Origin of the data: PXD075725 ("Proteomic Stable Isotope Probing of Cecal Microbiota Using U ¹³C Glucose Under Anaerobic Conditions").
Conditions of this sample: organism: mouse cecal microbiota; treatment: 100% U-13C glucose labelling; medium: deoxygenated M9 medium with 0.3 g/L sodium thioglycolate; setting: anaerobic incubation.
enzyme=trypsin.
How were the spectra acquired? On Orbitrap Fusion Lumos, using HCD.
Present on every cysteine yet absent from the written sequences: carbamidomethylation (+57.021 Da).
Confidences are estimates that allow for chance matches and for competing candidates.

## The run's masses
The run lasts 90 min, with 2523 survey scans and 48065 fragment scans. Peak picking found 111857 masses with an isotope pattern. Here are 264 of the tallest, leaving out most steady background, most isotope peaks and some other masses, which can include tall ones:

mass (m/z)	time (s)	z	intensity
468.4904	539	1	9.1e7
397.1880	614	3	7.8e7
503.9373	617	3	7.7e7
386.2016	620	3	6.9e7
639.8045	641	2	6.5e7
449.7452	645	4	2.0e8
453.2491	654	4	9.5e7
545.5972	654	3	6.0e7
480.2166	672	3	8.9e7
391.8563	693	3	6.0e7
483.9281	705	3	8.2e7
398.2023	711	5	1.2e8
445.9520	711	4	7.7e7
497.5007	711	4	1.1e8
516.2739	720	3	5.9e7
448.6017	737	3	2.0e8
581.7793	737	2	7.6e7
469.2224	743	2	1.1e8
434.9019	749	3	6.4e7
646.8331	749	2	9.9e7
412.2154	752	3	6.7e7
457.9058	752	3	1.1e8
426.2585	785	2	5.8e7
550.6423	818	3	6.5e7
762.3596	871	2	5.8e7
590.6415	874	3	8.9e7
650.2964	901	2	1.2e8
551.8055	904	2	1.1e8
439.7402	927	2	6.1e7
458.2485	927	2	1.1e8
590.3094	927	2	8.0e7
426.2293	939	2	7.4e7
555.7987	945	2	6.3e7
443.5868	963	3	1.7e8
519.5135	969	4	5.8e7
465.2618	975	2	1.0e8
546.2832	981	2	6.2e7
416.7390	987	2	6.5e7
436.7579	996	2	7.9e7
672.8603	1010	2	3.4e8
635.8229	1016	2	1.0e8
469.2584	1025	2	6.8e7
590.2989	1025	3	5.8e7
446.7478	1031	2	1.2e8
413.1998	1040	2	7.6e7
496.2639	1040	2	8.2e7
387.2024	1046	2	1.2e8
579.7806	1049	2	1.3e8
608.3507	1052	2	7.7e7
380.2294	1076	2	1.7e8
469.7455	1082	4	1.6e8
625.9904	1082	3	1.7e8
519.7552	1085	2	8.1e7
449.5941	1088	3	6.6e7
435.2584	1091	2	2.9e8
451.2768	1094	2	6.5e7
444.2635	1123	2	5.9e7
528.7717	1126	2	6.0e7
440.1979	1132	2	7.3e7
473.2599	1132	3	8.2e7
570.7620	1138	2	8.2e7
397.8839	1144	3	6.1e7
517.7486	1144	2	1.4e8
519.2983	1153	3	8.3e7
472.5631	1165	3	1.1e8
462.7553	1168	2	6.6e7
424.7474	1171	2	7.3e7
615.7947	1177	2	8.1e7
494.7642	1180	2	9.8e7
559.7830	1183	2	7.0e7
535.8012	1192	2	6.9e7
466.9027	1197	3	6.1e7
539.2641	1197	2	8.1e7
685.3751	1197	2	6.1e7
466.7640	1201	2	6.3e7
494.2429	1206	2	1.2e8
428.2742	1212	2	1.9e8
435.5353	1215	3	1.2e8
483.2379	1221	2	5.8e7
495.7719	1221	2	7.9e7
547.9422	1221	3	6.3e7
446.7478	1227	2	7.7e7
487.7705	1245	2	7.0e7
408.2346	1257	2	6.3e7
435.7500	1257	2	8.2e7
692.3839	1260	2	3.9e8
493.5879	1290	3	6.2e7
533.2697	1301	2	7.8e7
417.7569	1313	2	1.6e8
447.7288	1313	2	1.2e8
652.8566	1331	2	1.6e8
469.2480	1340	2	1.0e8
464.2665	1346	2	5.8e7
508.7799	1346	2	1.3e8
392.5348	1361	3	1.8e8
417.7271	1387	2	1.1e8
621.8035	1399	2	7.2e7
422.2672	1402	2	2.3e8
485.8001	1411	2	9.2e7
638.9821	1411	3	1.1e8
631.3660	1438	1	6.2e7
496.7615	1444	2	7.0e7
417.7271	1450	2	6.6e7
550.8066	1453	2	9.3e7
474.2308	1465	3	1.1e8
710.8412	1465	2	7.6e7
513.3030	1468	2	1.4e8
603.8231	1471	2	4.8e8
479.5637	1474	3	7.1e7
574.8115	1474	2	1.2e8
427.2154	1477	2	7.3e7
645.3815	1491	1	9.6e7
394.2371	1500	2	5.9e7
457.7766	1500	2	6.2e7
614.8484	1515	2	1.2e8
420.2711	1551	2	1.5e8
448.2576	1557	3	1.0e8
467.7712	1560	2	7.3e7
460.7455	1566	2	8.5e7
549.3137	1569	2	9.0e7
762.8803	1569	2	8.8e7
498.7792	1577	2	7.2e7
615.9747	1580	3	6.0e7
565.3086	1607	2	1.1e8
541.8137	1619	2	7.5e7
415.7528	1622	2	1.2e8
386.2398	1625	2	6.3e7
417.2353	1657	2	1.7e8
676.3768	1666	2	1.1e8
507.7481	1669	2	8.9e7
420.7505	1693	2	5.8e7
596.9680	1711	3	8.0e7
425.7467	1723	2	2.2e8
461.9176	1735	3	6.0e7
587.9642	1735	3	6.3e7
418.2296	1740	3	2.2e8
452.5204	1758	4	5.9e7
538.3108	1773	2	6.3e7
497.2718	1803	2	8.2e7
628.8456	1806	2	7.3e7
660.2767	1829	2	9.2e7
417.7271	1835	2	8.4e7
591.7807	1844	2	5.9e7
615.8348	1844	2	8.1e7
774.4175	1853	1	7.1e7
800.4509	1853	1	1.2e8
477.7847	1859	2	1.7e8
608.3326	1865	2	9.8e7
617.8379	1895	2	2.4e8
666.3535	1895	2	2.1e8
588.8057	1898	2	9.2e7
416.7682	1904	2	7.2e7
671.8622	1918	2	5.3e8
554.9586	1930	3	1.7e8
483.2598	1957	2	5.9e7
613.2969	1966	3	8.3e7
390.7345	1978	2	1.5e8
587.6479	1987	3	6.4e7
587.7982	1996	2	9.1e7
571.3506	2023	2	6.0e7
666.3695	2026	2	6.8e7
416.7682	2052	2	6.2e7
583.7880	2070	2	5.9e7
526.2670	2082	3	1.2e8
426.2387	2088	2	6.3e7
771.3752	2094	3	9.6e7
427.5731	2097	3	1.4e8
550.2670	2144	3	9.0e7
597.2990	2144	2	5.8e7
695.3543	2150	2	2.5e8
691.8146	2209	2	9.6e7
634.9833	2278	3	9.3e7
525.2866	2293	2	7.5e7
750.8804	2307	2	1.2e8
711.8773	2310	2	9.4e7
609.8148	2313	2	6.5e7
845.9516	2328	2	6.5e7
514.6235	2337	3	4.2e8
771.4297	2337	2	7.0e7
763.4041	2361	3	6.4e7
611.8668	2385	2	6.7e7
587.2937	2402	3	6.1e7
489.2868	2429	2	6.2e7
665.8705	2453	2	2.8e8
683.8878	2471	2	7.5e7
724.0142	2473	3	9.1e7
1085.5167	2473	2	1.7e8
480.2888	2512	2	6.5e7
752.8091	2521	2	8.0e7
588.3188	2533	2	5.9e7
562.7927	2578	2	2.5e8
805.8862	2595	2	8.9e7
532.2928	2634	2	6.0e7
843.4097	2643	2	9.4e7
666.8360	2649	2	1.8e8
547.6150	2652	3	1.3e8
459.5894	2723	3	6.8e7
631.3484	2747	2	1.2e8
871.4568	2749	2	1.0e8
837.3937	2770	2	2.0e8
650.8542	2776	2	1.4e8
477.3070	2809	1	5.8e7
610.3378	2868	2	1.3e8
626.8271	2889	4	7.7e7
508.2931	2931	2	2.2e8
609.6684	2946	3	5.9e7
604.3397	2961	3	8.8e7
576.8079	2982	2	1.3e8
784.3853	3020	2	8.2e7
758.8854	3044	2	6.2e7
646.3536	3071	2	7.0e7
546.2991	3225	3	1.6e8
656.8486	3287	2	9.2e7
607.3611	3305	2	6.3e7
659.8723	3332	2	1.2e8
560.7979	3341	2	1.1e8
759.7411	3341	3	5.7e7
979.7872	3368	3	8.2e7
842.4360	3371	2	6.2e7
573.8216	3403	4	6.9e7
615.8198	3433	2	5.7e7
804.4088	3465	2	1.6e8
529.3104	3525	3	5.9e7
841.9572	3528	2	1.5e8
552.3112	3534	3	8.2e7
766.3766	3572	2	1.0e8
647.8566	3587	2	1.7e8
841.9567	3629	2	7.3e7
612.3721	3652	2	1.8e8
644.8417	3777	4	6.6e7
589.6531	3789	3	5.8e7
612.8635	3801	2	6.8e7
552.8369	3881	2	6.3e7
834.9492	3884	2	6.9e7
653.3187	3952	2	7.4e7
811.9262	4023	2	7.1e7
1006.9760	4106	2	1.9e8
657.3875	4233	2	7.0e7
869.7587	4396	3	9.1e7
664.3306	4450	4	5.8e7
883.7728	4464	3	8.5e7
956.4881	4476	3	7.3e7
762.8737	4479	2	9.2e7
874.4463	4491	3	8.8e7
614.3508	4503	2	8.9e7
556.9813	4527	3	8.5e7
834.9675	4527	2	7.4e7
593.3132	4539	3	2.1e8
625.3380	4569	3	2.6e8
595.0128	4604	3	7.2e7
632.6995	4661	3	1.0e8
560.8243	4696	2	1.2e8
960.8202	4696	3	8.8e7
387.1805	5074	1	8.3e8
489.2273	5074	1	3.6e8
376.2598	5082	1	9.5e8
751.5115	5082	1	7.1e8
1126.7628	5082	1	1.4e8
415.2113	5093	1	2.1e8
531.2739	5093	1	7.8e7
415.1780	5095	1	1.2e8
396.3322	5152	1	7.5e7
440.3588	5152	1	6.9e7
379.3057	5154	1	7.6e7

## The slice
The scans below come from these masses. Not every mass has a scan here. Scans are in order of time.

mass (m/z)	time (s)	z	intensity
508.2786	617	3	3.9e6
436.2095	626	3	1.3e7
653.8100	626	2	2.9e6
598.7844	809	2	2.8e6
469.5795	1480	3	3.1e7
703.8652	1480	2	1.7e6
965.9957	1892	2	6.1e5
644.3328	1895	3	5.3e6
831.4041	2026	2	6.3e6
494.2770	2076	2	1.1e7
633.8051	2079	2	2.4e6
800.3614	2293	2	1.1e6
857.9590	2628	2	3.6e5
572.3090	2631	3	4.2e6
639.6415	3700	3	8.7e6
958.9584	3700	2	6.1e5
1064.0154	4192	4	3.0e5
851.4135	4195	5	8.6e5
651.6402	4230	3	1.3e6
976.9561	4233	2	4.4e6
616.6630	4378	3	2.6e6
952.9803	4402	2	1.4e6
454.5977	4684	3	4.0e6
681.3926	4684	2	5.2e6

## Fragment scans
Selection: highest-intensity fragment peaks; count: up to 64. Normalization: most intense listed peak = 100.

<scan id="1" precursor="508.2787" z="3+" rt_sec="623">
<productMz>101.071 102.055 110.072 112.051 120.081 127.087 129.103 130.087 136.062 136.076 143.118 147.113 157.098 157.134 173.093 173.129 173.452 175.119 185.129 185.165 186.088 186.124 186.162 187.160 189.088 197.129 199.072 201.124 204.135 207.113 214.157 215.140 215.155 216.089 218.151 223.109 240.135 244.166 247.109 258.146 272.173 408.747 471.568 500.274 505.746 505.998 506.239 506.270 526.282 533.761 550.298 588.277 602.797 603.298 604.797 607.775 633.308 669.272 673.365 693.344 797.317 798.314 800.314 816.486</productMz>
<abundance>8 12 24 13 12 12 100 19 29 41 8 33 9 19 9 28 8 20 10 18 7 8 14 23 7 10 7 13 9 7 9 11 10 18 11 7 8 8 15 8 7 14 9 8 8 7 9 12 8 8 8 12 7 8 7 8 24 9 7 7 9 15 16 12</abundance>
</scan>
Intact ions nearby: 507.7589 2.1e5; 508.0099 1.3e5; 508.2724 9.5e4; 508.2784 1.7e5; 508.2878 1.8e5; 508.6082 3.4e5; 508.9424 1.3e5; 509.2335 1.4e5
Call: unassigned

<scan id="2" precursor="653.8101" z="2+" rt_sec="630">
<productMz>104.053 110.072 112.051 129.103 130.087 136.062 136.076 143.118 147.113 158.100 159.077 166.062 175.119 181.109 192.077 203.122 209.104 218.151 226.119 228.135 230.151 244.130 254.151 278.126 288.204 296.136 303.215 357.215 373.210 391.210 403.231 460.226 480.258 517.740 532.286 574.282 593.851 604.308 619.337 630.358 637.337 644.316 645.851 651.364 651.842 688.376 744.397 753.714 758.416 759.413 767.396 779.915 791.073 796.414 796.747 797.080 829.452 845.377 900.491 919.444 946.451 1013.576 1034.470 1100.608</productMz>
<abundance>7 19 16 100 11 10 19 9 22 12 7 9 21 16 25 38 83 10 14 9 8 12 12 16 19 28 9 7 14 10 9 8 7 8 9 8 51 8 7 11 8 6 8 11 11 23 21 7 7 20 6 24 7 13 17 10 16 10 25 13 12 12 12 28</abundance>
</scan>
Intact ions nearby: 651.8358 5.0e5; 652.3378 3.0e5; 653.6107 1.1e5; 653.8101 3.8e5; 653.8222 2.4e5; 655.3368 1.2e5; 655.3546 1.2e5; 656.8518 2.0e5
Call: GTLDCAGVNDRK isolated at M+1 (prob. 0.90)
Identified fragments: 129.103 -> y1-H2O+, 130.087 -> y1-NH3+, 147.113 -> y1+, 159.077 -> b2+, 254.151 -> b3-H2O+, 303.215 -> y2+, 460.226 -> y8++, 517.740 -> y9++, 532.286 -> y4+, 574.282 -> y10++, 644.316 -> precursor-H2O++, 688.376 -> y6+, 759.413 -> y7+, 919.444 -> y8+, 1034.470 -> y9+

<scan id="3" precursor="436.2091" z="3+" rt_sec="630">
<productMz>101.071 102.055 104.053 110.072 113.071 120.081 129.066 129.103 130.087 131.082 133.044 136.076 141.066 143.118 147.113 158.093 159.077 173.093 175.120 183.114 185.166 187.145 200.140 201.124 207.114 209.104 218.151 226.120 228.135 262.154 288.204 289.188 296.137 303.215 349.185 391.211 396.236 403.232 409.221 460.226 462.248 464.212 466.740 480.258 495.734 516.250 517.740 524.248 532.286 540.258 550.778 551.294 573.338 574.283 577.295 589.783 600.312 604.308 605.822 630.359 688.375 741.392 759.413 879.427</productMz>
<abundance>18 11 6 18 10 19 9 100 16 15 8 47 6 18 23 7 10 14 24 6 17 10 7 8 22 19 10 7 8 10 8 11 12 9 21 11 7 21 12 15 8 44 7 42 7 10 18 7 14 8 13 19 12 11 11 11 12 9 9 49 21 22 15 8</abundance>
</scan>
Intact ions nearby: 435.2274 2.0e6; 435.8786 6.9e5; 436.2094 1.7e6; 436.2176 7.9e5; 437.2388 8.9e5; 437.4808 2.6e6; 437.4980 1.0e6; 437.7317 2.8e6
Call: GTLDCAGVNDRK isolated at M+1 (prob. 0.90)
Identified fragments: 129.103 -> y1-H2O+, 130.087 -> y1-NH3+, 131.082 -> a2+, 133.044 -> immonium C(cam), 141.066 -> b2-H2O+, 147.113 -> y1+, 159.077 -> b2+, 303.215 -> y2+, 460.226 -> y8++, 517.740 -> y9++, 532.286 -> y4+, 574.283 -> y10++, 688.375 -> y6+, 759.413 -> y7+

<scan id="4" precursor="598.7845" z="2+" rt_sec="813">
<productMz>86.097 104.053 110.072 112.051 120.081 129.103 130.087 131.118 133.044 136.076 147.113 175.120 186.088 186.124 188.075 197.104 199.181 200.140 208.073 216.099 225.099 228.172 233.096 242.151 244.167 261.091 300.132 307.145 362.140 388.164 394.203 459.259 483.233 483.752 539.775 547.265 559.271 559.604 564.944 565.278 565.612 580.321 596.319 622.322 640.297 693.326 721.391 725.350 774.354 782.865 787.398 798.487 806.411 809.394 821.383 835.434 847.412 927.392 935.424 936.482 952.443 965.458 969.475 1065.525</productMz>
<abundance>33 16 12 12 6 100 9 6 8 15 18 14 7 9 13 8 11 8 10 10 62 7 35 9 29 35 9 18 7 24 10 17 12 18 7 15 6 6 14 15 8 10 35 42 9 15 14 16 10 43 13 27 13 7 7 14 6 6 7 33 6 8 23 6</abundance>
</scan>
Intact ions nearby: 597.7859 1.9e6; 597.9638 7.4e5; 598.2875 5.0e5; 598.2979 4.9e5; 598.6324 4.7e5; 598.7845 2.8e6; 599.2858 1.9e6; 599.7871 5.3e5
Call: SHYLGESICK isolated at M+3 (prob. 0.90)
Identified fragments: 86.097 -> immonium L/I, 110.072 -> immonium H, 129.103 -> y1-H2O+, 130.087 -> y1-NH3+, 133.044 -> immonium C(cam), 136.076 -> immonium Y, 147.113 -> y1+, 197.104 -> a2+, 225.099 -> b2+, 307.145 -> y2+, 388.164 -> b3+, 483.233 -> b4-H2O+, 693.326 -> y6+, 806.411 -> y7+, 952.443 -> y8-NH3+, 969.475 -> y8+

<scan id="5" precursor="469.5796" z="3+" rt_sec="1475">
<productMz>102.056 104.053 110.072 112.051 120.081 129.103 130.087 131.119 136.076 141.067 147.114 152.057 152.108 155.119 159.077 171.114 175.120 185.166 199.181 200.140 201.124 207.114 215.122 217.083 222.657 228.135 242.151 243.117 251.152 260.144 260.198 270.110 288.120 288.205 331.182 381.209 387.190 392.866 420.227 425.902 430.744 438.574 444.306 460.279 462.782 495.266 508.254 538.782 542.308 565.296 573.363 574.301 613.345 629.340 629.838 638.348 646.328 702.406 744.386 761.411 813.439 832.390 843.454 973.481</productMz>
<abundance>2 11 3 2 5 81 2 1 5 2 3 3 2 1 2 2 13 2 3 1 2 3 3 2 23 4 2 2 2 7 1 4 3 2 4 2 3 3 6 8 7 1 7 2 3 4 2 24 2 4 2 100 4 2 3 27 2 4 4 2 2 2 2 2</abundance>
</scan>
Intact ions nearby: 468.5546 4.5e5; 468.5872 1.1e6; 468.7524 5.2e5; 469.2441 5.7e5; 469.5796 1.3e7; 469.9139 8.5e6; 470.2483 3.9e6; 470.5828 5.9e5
Call: MKASEVMADLRR (prob. 0.99)
Identified fragments: 102.056 -> immonium E, 104.053 -> immonium M, 141.067 -> int(AS-H2O), 159.077 -> int(AS), 175.120 -> y1+, 200.140 -> int(KA), 217.083 -> int(SE), 222.657 -> y3++, 243.117 -> b2-NH3+, 260.144 -> b2+, 270.110 -> int(ASE-H2O), 288.120 -> int(ASE), 331.182 -> b3+, 381.209 -> y6++, 387.190 -> int(ASEV), 425.902 -> y11+++, 430.744 -> y7++, 444.306 -> y3+, 495.266 -> y8++, 538.782 -> y9++, 542.308 -> y4-NH3+, 565.296 -> y10-H2O++, 574.301 -> y10++, 613.345 -> y5-NH3+, 629.340 -> y11-H2O++, 629.838 -> y11-NH3++, 638.348 -> y11++, 646.328 -> b6+, 744.386 -> y6-NH3+, 761.411 -> y6+, 843.454 -> y7-NH3+

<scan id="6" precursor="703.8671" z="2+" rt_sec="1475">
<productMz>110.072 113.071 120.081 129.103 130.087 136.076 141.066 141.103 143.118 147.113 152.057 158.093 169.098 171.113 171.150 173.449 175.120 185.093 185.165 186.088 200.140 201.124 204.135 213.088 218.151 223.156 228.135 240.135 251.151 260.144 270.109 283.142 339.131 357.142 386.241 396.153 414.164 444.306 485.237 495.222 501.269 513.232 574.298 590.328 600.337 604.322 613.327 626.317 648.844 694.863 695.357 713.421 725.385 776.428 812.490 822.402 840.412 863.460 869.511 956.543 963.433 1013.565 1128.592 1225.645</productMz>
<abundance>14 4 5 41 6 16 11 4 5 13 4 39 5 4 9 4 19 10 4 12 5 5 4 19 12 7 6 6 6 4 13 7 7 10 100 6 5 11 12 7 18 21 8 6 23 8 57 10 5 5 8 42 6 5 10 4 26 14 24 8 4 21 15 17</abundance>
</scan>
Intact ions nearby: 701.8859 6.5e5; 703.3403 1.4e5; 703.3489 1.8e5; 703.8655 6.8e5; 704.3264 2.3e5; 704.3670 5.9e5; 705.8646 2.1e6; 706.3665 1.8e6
The same neutral mass as scan 5, in a different charge state and at about the same time. Recurring here: scan 5's b2+, y1+, y3+ and y10++.
Call: MKASEVMADLRR (prob. 0.85)
Identified fragments: 158.093 -> y1-NH3+, 175.120 -> y1+, 260.144 -> b2+, 444.306 -> y3+, 574.298 -> y10++, 694.863 -> precursor-H2O++, 695.357 -> precursor-NH3++, 963.433 -> b9+

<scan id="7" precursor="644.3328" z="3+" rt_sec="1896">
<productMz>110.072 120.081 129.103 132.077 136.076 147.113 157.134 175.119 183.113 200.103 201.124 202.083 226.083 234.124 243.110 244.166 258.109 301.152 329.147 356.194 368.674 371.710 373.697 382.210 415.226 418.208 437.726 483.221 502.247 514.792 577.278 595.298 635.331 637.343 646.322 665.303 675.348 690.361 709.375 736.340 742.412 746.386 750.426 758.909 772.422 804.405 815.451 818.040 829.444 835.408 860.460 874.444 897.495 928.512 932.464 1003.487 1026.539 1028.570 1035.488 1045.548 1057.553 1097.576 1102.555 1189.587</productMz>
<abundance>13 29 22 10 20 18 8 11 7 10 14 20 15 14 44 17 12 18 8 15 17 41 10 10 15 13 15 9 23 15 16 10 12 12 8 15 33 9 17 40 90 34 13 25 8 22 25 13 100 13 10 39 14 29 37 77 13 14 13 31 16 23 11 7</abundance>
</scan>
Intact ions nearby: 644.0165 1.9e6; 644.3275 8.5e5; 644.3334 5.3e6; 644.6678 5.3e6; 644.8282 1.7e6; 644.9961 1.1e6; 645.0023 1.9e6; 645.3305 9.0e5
Call: IREFEAQEVSPANEAIK (prob. 0.90)
Identified fragments: 120.081 -> immonium F, 129.103 -> y1-H2O+, 147.113 -> y1+, 200.103 -> int(AQ), 258.109 -> int(QE), 329.147 -> int(EAQ), 371.710 -> y7++, 373.697 -> b6++, 382.210 -> b3-NH3+, 415.226 -> y8++, 437.726 -> b7++, 483.221 -> int(PANEA), 502.247 -> b8++, 595.298 -> b10++, 675.348 -> b5+, 742.412 -> y7+, 746.386 -> b6+, 829.444 -> y8+, 874.444 -> b7+, 928.512 -> y9+, 1003.487 -> b8+, 1057.553 -> y10+, 1102.555 -> b9+, 1189.587 -> b10+

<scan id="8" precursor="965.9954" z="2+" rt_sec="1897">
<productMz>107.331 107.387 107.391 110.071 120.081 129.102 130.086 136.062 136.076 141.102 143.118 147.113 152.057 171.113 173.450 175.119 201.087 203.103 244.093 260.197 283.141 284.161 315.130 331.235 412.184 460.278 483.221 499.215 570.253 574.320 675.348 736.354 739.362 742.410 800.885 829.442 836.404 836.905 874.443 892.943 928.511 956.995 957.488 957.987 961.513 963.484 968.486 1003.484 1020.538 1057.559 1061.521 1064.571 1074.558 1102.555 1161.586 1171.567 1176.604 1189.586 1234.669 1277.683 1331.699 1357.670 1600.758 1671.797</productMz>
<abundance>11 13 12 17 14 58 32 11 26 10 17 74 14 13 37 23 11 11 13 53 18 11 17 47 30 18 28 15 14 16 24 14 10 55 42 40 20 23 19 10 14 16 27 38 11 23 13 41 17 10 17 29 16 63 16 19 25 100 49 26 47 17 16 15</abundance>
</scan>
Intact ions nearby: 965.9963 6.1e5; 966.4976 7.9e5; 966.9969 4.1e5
Same neutral mass as scan 7, at another charge and at about the same time. Shared peaks include that scan's b8+, b9+, b10+, y1+, y7+, y8+, y9+ and y10+.
Call: IREFEAQEVSPANEAIK (prob. 0.99)
Identified fragments: 120.081 -> immonium F, 129.102 -> y1-H2O+, 130.086 -> y1-NH3+, 147.113 -> y1+, 201.087 -> int(EA), 244.093 -> int(NE), 260.197 -> y2+, 283.141 -> int(PAN), 284.161 -> int(VSP), 315.130 -> int(ANE), 331.235 -> y3+, 412.184 -> int(PANE), 460.278 -> y4+, 483.221 -> int(PANEA), 574.320 -> y5+, 675.348 -> b5+, 742.410 -> y7+, 800.885 -> b14++, 829.442 -> y8+, 836.404 -> b15++, 836.905 -> b15++ M+1, 874.443 -> b7+, 892.943 -> b16++, 928.511 -> y9+, 956.995 -> precursor-H2O++, 957.488 -> precursor-NH3++, 957.987 -> precursor-NH3++ M+1, 1003.484 -> b8+, 1057.559 -> y10+, 1074.558 -> a9+, 1102.555 -> b9+, 1161.586 -> a10+, 1171.567 -> b10-H2O+, 1189.586 -> b10+, 1357.670 -> b12+, 1600.758 -> b14+, 1671.797 -> b15+

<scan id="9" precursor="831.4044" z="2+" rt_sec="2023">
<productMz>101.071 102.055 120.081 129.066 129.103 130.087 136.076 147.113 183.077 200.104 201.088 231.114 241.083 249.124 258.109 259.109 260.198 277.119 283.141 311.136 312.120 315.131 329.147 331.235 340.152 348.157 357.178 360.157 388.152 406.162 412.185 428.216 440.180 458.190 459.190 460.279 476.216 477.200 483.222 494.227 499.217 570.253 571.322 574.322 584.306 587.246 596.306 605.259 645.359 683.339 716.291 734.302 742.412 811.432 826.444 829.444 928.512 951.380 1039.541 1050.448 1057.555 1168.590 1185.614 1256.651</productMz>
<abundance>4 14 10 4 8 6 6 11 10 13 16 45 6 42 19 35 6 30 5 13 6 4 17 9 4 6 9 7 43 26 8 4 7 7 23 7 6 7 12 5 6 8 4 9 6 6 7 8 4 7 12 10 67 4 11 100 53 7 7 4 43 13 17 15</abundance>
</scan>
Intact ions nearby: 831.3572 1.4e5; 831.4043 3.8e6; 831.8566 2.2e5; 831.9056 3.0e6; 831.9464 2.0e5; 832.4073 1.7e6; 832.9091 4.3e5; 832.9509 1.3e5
Relative to scan 8, this peptide measures about 269.18 Da lighter. The peaks in common include that scan's y2+, y3+, y4+, y5+, y7+, y8+, y9+ and y10+. Shifted by that mass: scan 8's b5+ to 406.162 (b3+ here), b7+ to 605.259 (b5+ here), b8+ to 734.302 (b6+ here).
Call: EFEAQEVSPANEAIK (prob. 0.99)
Identified fragments: 101.071 -> immonium Q, 102.055 -> a1+, 120.081 -> immonium F, 129.103 -> y1-H2O+, 130.087 -> y1-NH3+, 147.113 -> y1+, 183.077 -> int(EA-H2O), 200.104 -> int(AQ), 201.088 -> int(EA), 249.124 -> a2+, 258.109 -> int(QE), 259.109 -> b2-H2O+, 260.198 -> y2+, 277.119 -> b2+, 283.141 -> int(PAN), 311.136 -> int(EAQ-H2O), 315.131 -> int(ANE), 329.147 -> int(EAQ), 331.235 -> y3+, 348.157 -> int(FEA), 357.178 -> int(QEV), 388.152 -> b3-H2O+, 406.162 -> b3+, 412.185 -> int(PANE), 428.216 -> int(AQEV), 458.190 -> int(EAQE), 459.190 -> b4-H2O+, 460.279 -> y4+, 476.216 -> int(FEAQ), 477.200 -> b4+, 483.222 -> int(PANEA), 574.322 -> y5+, 584.306 -> y11-H2O++, 587.246 -> b5-H2O+, 596.306 -> int(PANEAI), 605.259 -> b5+, 645.359 -> y6+, 716.291 -> b6-H2O+, 734.302 -> b6+, 742.412 -> y7+, 811.432 -> y8-H2O+, 829.444 -> y8+, 928.512 -> y9+, 1039.541 -> y10-H2O+, 1057.555 -> y10+, 1168.590 -> y11-NH3+, 1185.614 -> y11+, 1256.651 -> y12+

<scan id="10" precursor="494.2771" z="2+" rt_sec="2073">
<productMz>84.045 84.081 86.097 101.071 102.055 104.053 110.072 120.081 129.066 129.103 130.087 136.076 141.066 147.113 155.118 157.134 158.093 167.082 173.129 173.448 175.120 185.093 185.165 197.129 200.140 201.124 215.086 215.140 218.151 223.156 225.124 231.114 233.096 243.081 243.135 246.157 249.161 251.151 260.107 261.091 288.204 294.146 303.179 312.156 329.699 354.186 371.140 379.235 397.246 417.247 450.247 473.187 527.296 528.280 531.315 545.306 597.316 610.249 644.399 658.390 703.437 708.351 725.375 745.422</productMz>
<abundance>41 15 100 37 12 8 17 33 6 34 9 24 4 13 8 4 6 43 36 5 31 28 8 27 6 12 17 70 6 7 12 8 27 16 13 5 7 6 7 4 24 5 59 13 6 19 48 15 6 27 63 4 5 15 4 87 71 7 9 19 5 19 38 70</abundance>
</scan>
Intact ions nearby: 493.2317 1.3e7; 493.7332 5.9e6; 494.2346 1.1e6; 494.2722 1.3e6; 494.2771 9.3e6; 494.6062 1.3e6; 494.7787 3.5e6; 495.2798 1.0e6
Call: ELSIQELR (prob. 0.95)
Identified fragments: 84.045 -> immonium E-H2O, 86.097 -> immonium L/I, 101.071 -> immonium Q, 102.055 -> a1+, 158.093 -> y1-NH3+, 175.120 -> y1+, 215.140 -> a2+, 225.124 -> b2-H2O+, 243.135 -> b2+, 288.204 -> y2+, 312.156 -> b3-H2O+, 329.699 -> y5++, 417.247 -> y3+, 527.296 -> y4-H2O+, 528.280 -> y4-NH3+, 545.306 -> y4+, 658.390 -> y5+, 745.422 -> y6+
Another precursor seems to contribute: EMQFFGAR (2+), giving 246.157 -> y2+, 261.091 -> b2+, 303.179 -> y3+, 450.247 -> y4+, 597.316 -> y5+, 725.375 -> y6+

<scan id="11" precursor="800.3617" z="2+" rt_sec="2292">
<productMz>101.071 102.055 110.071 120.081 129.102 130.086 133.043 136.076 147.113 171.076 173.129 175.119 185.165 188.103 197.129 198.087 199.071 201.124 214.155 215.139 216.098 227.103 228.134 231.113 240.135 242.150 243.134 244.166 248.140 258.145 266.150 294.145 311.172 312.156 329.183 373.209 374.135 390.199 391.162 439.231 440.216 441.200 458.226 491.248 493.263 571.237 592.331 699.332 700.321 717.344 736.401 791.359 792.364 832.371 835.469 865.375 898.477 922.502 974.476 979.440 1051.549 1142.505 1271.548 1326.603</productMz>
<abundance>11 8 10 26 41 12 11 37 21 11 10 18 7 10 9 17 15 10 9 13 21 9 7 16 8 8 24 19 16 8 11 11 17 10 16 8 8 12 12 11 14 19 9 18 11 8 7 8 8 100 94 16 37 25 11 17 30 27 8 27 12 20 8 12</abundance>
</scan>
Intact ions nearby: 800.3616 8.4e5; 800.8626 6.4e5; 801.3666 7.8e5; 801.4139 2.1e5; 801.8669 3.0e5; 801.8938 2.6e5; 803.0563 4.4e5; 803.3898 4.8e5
Call: QSLEYFDPETNEK (prob. 0.99)
Identified fragments: 101.071 -> a1+, 102.055 -> immonium E, 120.081 -> immonium F, 129.102 -> y1-H2O+, 130.086 -> y1-NH3+, 136.076 -> immonium Y, 147.113 -> y1+, 173.129 -> int(SL-CO), 188.103 -> a2+, 198.087 -> b2-H2O+, 199.071 -> b2-NH3+, 201.124 -> int(SL), 215.139 -> int(LE-CO), 216.098 -> b2+, 227.103 -> int(PE), 243.134 -> int(LE), 258.145 -> y2-H2O+, 311.172 -> b3-H2O+, 312.156 -> b3-NH3+, 329.183 -> b3+, 390.199 -> y3+, 440.216 -> b4-H2O+, 441.200 -> b4-NH3+, 458.226 -> b4+, 491.248 -> y4+, 571.237 -> int(PETNE), 699.332 -> y6-H2O+, 700.321 -> y6-NH3+, 717.344 -> y6+, 791.359 -> precursor-H2O++, 832.371 -> y7+, 865.375 -> b7-H2O+, 979.440 -> y8+, 1142.505 -> y9+, 1271.548 -> y10+

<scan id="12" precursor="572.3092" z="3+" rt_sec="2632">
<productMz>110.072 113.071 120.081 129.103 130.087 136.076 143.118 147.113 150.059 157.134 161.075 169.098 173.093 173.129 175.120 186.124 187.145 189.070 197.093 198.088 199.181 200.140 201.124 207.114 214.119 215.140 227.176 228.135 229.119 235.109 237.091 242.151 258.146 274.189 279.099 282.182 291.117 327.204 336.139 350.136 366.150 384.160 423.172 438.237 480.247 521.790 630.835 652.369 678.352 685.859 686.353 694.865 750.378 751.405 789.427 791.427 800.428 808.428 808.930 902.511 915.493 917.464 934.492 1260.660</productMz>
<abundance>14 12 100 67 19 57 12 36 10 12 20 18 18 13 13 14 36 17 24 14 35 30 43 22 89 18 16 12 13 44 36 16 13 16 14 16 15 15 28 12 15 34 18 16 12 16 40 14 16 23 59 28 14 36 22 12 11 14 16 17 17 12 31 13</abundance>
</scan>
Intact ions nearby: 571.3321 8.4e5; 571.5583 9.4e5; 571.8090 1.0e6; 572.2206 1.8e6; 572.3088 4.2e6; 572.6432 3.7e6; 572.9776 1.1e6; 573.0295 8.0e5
Call: VNIQDGSVLHTLYQK (prob. 0.99)
Identified fragments: 110.072 -> immonium H, 129.103 -> y1-H2O+, 130.087 -> y1-NH3+, 136.076 -> immonium Y, 147.113 -> y1+, 186.124 -> a2+, 197.093 -> b2-NH3+, 214.119 -> b2+, 258.146 -> y2-NH3+, 327.204 -> b3+, 438.237 -> y3+, 630.835 -> y11++, 652.369 -> y5+, 685.859 -> y12-H2O++, 686.353 -> y12-NH3++, 694.865 -> y12++, 751.405 -> y13++, 789.427 -> y6+, 808.428 -> y14++, 808.930 -> y14++ M+1, 902.511 -> y7+, 1260.660 -> y11+

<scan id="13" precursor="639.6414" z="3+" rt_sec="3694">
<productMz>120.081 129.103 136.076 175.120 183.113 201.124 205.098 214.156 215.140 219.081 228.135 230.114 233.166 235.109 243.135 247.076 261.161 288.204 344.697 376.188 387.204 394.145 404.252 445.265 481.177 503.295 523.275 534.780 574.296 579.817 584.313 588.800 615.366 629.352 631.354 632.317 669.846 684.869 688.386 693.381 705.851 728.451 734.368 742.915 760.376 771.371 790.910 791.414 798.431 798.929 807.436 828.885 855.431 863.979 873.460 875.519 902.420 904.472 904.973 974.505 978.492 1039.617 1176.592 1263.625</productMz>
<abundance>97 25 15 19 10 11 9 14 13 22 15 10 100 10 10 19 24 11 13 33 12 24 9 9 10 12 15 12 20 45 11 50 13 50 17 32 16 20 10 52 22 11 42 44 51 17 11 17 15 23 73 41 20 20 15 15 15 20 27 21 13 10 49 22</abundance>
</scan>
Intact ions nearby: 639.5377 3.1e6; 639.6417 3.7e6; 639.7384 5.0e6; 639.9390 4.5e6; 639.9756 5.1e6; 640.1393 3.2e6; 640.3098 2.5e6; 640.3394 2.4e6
Call: LFDMFSPTSTEAWKEK (prob. 0.99)
Identified fragments: 120.081 -> immonium F, 129.103 -> y1-H2O+, 233.166 -> a2+, 261.161 -> b2+, 376.188 -> b3+, 394.145 -> int(FDM), 404.252 -> y3+, 481.177 -> int(DMFS), 588.800 -> y10++, 632.317 -> y11++, 705.851 -> y12++, 771.371 -> y13++, 828.885 -> y14++, 902.420 -> y15++, 978.492 -> y8+, 1176.592 -> y10+, 1263.625 -> y11+

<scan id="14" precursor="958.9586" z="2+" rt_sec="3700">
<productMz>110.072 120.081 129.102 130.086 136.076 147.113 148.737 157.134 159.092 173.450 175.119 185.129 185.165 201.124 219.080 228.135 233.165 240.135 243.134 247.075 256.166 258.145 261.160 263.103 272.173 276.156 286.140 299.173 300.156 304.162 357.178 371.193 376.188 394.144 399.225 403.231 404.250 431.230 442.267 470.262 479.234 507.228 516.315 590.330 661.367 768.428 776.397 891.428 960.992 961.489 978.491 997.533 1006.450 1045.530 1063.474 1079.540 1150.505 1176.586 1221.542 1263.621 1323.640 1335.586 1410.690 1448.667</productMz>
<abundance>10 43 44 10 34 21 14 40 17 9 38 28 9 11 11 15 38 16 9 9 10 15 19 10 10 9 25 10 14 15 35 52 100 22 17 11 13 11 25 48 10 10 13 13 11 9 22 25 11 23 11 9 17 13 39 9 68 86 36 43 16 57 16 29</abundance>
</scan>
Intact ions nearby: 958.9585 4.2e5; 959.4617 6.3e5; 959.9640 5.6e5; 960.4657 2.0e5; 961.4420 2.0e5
The same neutral mass as scan 13, in a different charge state and at about the same time. The peaks in common include scan 13's b2+, b3+, y3+, y8+, y10+ and y11+.
Call: LFDMFSPTSTEAWKEK (prob. 0.99)
Identified fragments: 120.081 -> immonium F, 129.102 -> y1-H2O+, 130.086 -> y1-NH3+, 147.113 -> y1+, 159.092 -> immonium W, 233.165 -> a2+, 258.145 -> y2-H2O+, 261.160 -> b2+, 276.156 -> y2+, 286.140 -> int(SPT), 376.188 -> b3+, 394.144 -> int(FDM), 404.250 -> y3+, 479.234 -> a4+, 507.228 -> b4+, 590.330 -> y4+, 661.367 -> y5+, 978.491 -> y8+, 1079.540 -> y9+, 1176.586 -> y10+, 1263.621 -> y11+, 1410.690 -> y12+

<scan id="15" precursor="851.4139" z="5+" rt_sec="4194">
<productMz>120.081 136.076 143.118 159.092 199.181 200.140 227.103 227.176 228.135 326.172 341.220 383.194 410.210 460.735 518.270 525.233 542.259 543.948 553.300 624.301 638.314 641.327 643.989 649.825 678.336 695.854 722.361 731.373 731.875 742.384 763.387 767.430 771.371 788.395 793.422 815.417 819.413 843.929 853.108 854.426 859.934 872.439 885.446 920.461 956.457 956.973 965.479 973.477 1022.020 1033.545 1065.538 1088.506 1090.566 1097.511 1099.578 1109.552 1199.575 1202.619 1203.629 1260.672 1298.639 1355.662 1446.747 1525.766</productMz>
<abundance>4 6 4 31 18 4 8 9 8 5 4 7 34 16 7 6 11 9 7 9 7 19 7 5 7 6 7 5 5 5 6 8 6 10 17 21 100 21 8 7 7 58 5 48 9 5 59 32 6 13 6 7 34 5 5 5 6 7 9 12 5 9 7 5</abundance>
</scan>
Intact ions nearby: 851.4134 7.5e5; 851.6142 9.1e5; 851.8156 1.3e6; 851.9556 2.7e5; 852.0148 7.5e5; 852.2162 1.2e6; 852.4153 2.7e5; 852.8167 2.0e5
Call: LITQLFGEHMYISNATGCSSIWGGPAATSPYTVHKDSQK (prob. 0.90)
Identified fragments: 120.081 -> immonium F, 136.076 -> immonium Y, 159.092 -> immonium W, 199.181 -> a2+, 227.176 -> b2+, 543.948 -> y15+++, 643.989 -> y18+++, 695.854 -> y12++, 722.361 -> y13-H2O++, 731.373 -> y13++, 731.875 -> y13++ M+1, 742.384 -> y6+, 815.417 -> y15++, 843.929 -> y16++, 859.934 -> b15++, 872.439 -> y17++, 956.973 -> y18-NH3++, 965.479 -> y18++, 1022.020 -> y19++, 1065.538 -> y20++, 1097.511 -> b20-NH3++, 1202.619 -> y10+, 1203.629 -> y10+ M+1, 1446.747 -> b12+

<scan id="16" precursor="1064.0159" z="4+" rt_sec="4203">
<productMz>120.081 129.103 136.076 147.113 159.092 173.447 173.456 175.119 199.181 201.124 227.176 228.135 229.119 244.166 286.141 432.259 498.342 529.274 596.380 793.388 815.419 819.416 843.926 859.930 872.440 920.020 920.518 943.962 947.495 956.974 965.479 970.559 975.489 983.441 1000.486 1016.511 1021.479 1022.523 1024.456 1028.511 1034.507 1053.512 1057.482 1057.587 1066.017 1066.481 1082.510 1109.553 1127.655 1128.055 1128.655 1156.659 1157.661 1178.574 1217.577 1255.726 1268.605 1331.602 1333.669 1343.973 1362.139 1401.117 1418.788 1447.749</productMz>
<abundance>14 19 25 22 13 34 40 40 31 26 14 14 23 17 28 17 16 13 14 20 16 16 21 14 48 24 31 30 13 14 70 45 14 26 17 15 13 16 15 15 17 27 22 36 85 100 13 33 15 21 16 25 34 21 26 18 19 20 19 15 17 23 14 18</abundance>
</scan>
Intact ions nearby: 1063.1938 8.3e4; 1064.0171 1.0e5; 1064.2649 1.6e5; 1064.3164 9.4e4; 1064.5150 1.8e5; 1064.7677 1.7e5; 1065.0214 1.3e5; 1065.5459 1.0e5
The same neutral mass as scan 15, in a different charge state and at about the same time. Recurring here: that scan's b2+, b15++, y15++, y16++, y17++ and y18++.
Call: LITQLFGEHMYISNATGCSSIWGGPAATSPYTVHKDSQK (prob. 0.60)
Identified fragments: 120.081 -> immonium F, 129.103 -> y1-H2O+, 136.076 -> immonium Y, 147.113 -> y1+, 159.092 -> immonium W, 199.181 -> a2+, 227.176 -> b2+, 286.141 -> int(TSP), 815.419 -> y15++, 843.926 -> y16++, 859.930 -> b15++, 872.440 -> y17++, 956.974 -> y18-NH3++, 965.479 -> y18++, 1022.523 -> b9-NH3+, 1217.577 -> y23++, 1333.669 -> b11+

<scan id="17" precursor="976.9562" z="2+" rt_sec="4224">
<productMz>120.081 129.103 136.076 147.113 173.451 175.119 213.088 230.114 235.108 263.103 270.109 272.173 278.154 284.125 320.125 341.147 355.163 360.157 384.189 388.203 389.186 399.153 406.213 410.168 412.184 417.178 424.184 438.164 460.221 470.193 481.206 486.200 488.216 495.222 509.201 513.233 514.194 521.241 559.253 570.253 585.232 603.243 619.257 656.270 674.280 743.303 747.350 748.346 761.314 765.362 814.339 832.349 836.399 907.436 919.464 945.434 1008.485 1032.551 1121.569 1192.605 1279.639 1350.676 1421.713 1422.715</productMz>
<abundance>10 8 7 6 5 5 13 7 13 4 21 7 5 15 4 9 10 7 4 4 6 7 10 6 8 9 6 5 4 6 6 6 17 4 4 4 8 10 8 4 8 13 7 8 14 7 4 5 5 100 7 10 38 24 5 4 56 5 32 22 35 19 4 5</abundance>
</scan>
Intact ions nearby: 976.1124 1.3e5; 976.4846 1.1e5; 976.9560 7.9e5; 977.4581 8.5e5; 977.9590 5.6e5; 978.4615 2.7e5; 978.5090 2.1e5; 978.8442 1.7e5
Call: DFGPDAASAITAAPFDQMK (prob. 0.99)
Identified fragments: 120.081 -> immonium F, 129.103 -> y1-H2O+, 147.113 -> y1+, 213.088 -> int(PD), 230.114 -> int(AAS), 235.108 -> a2+, 263.103 -> b2+, 270.109 -> int(GPD), 278.154 -> y2+, 284.125 -> int(PDA), 320.125 -> b3+, 341.147 -> int(GPDA), 355.163 -> int(PDAA), 360.157 -> int(PFD), 388.203 -> y3-H2O+, 389.186 -> y3-NH3+, 406.213 -> y3+, 417.178 -> b4+, 488.216 -> int(PFDQ), 513.233 -> int(PDAASA), 514.194 -> b5-H2O+, 521.241 -> y4+, 585.232 -> b6-H2O+, 603.243 -> b6+, 619.257 -> int(PFDQM), 656.270 -> b7-H2O+, 674.280 -> b7+, 743.303 -> b8-H2O+, 747.350 -> y6-H2O+, 761.314 -> b8+, 765.362 -> y6+, 814.339 -> b9-H2O+, 832.349 -> b9+, 836.399 -> y7+, 907.436 -> y8+, 945.434 -> b10+, 1008.485 -> y9+, 1121.569 -> y10+, 1192.605 -> y11+, 1279.639 -> y12+, 1350.676 -> y13+, 1421.713 -> y14+, 1422.715 -> y14+ M+1

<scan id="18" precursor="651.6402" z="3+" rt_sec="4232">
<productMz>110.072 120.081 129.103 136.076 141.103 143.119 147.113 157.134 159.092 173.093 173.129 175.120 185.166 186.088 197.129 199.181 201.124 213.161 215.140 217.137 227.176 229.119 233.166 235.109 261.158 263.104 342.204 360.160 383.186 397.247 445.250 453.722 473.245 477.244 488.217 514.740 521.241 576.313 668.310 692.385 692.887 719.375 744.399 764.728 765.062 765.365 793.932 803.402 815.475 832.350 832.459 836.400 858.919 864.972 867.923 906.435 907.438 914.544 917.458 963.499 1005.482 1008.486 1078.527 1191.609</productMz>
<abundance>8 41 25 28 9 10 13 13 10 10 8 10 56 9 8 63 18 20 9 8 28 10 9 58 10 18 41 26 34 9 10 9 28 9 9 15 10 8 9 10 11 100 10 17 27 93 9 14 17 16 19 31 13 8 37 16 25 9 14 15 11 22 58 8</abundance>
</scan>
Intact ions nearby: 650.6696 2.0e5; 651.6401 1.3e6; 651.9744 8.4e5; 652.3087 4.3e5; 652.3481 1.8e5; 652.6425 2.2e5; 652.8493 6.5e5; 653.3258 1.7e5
Same neutral mass as scan 17, in a different charge state and at about the same time. The peaks in common include that scan's b2+, b9+, y1+, y4+, y6+, y7+, y8+ and y9+.
Call: DFGPDAASAITAAPFDQMK (prob. 0.99)
Identified fragments: 120.081 -> immonium F, 129.103 -> y1-H2O+, 147.113 -> y1+, 235.109 -> a2+, 263.104 -> b2+, 360.160 -> int(PFD), 383.186 -> y6++, 488.217 -> int(PFDQ), 521.241 -> y4+, 668.310 -> y5+, 765.365 -> y6+, 832.350 -> b9+, 836.400 -> y7+, 907.438 -> y8+, 1008.486 -> y9+

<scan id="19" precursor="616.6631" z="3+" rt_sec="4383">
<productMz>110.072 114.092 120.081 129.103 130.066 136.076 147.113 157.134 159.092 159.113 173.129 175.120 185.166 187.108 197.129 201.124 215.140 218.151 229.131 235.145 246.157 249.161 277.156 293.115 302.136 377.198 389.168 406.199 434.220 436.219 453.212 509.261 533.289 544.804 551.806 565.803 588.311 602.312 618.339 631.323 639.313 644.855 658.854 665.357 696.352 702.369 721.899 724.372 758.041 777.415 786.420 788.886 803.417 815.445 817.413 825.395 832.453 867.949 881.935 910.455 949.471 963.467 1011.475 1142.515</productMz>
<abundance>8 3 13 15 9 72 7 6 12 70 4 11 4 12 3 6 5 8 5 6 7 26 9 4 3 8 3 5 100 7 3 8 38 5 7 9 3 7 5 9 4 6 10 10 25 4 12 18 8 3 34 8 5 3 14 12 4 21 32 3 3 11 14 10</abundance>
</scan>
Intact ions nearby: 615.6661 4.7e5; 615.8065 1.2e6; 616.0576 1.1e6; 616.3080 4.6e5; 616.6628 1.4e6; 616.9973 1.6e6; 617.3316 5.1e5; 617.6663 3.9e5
Call: IYEIVEEVRQELEAK (prob. 0.98)
Identified fragments: 129.103 -> y1-H2O+, 136.076 -> immonium Y, 147.113 -> y1+, 201.124 -> y2-NH3+, 218.151 -> y2+, 249.161 -> a2+, 277.156 -> b2+, 406.199 -> b3+, 665.357 -> y11++, 721.899 -> y12++, 777.415 -> y13-H2O++, 786.420 -> y13++, 867.949 -> y14++
Another precursor seems to contribute: SVDSIHKELGHIMWEYVGMAR (4+), giving 175.120 -> y1+, 187.108 -> b2+, 246.157 -> y2+, 302.136 -> b3+, 377.198 -> y3+, 389.168 -> b4+, 434.220 -> y4+, 533.289 -> y5+, 639.313 -> b6+, 696.352 -> y6+, 825.395 -> y7+, 1011.475 -> y8+, 1142.515 -> y9+

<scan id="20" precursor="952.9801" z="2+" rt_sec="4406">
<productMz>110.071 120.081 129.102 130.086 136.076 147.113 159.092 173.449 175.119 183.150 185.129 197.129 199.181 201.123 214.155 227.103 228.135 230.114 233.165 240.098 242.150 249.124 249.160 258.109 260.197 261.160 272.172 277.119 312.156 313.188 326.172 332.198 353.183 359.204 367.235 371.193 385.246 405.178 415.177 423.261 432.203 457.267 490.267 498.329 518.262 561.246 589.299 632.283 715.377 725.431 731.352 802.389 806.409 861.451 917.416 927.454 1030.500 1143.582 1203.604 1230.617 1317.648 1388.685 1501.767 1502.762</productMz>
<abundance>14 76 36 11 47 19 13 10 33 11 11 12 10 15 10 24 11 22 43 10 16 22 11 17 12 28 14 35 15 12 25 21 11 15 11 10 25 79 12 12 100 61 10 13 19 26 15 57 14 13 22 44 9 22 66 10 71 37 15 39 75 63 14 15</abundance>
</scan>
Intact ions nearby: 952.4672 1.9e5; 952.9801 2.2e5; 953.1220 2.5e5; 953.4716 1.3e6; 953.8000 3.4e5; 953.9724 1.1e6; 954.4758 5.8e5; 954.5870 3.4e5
Call: FIAANNANDIFYQYLK (prob. 0.98)
Identified fragments: 120.081 -> immonium F, 129.102 -> y1-H2O+, 130.086 -> y1-NH3+, 136.076 -> immonium Y, 147.113 -> y1+, 233.165 -> a2+, 260.197 -> y2+, 261.160 -> b2+, 332.198 -> b3+, 423.261 -> y3+, 861.451 -> y6+, 1203.604 -> y9+, 1388.685 -> y11+
Another precursor seems to contribute: FEQLASSLIDAVAEPCR (2+), giving 175.119 -> y1+, 277.119 -> b2+, 405.178 -> b3+, 432.203 -> y3+, 518.262 -> b4+, 561.246 -> y4+, 589.299 -> b5+, 632.283 -> y5+, 731.352 -> y6+, 802.389 -> y7+, 917.416 -> y8+, 1030.500 -> y9+, 1143.582 -> y10+, 1230.617 -> y11+, 1317.648 -> y12+, 1501.767 -> y14+

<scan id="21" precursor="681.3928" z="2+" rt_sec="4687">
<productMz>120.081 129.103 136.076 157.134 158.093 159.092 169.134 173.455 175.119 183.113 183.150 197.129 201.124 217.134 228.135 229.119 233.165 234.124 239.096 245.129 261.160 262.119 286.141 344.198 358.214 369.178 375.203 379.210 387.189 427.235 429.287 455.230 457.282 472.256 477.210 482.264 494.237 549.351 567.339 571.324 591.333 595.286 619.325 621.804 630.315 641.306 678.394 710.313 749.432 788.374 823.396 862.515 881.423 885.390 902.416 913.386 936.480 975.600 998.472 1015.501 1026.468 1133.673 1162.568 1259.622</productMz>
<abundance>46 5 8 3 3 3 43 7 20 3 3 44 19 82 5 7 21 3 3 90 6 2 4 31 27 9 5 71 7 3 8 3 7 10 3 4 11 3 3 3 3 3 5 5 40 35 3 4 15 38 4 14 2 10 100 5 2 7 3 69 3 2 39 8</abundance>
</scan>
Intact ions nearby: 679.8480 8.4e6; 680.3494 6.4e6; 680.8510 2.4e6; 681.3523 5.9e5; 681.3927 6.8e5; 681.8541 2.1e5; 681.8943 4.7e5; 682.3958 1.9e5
Call: DLGTIIAEVFKR (prob. 0.99)
Identified fragments: 120.081 -> immonium F, 158.093 -> y1-NH3+, 175.119 -> y1+, 201.124 -> a2+, 229.119 -> b2+, 286.141 -> b3+, 369.178 -> b4-H2O+, 387.189 -> b4+, 482.264 -> b5-H2O+, 549.351 -> y4+, 567.339 -> y10++, 678.394 -> y5+, 749.432 -> y6+, 862.515 -> y7+, 975.600 -> y8+, 1133.673 -> y10+
Another precursor seems to contribute: VPFLNFFDGFR (2+), giving 197.129 -> b2+, 344.198 -> b3+, 379.210 -> y3+, 457.282 -> b4+, 494.237 -> y4+, 571.324 -> b5+, 641.306 -> y5+, 788.374 -> y6+, 902.416 -> y7+, 1015.501 -> y8+, 1162.568 -> y9+, 1259.622 -> y10+

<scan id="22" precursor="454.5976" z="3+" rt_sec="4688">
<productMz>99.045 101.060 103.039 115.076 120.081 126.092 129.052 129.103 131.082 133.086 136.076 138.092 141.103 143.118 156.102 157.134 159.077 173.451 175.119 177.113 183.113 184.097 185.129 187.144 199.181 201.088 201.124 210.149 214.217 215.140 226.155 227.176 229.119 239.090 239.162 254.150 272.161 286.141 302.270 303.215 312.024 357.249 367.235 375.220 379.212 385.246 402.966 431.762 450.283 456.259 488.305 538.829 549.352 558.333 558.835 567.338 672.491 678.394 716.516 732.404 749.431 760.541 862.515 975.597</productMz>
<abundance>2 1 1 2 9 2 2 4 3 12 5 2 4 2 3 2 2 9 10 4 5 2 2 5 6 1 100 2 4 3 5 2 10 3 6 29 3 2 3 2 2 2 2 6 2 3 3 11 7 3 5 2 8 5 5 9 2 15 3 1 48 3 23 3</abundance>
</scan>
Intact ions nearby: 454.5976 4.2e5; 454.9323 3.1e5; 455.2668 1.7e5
Same neutral mass as scan 21, at another charge and at about the same time. The peaks in common include scan 21's b3+, y1+, y4+, y5+, y6+, y7+, y8+ and y10++.
Call: DLGTIIAEVFKR (prob. 0.99)
Identified fragments: 120.081 -> immonium F, 131.082 -> int(GT-CO), 157.134 -> int(IA-CO), 159.077 -> int(GT), 175.119 -> y1+, 185.129 -> int(IA), 187.144 -> int(TI-CO), 199.181 -> int(II-CO), 201.088 -> int(AE), 201.124 -> a2+, 215.140 -> int(TI), 227.176 -> int(II), 229.119 -> b2+, 254.150 -> int(LGT-H2O), 272.161 -> int(LGT), 286.141 -> b3+, 303.215 -> y2+, 375.220 -> y6++, 385.246 -> int(LGTI), 431.762 -> y7++, 450.283 -> y3+, 488.305 -> y8++, 538.829 -> y9++, 549.352 -> y4+, 558.333 -> y10-H2O++, 558.835 -> y10-H2O++ M+1, 567.338 -> y10++, 678.394 -> y5+, 732.404 -> y6-NH3+, 749.431 -> y6+, 862.515 -> y7+, 975.597 -> y8+

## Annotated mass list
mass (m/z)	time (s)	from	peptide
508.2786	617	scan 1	unlabelled
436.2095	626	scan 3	GTLDCAGVNDRK isolated at M+1
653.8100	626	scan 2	GTLDCAGVNDRK isolated at M+1
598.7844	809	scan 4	SHYLGESICK isolated at M+3
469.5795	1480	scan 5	MKASEVMADLRR
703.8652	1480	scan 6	MKASEVMADLRR
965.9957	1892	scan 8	IREFEAQEVSPANEAIK
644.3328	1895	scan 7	IREFEAQEVSPANEAIK
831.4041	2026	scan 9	EFEAQEVSPANEAIK
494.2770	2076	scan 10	ELSIQELR
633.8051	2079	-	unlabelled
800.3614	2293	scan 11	QSLEYFDPETNEK
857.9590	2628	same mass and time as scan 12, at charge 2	VNIQDGSVLHTLYQK
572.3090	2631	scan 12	VNIQDGSVLHTLYQK
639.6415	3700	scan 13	LFDMFSPTSTEAWKEK
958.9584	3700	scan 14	LFDMFSPTSTEAWKEK
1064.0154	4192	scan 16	LITQLFGEHMYISNATGCSSIWGGPAATSPYTVHKDSQK (uncertain)
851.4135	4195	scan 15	LITQLFGEHMYISNATGCSSIWGGPAATSPYTVHKDSQK
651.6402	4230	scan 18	DFGPDAASAITAAPFDQMK
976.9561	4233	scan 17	DFGPDAASAITAAPFDQMK
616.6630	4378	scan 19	IYEIVEEVRQELEAK
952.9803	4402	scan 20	FIAANNANDIFYQYLK
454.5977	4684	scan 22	DLGTIIAEVFKR
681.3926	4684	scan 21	DLGTIIAEVFKR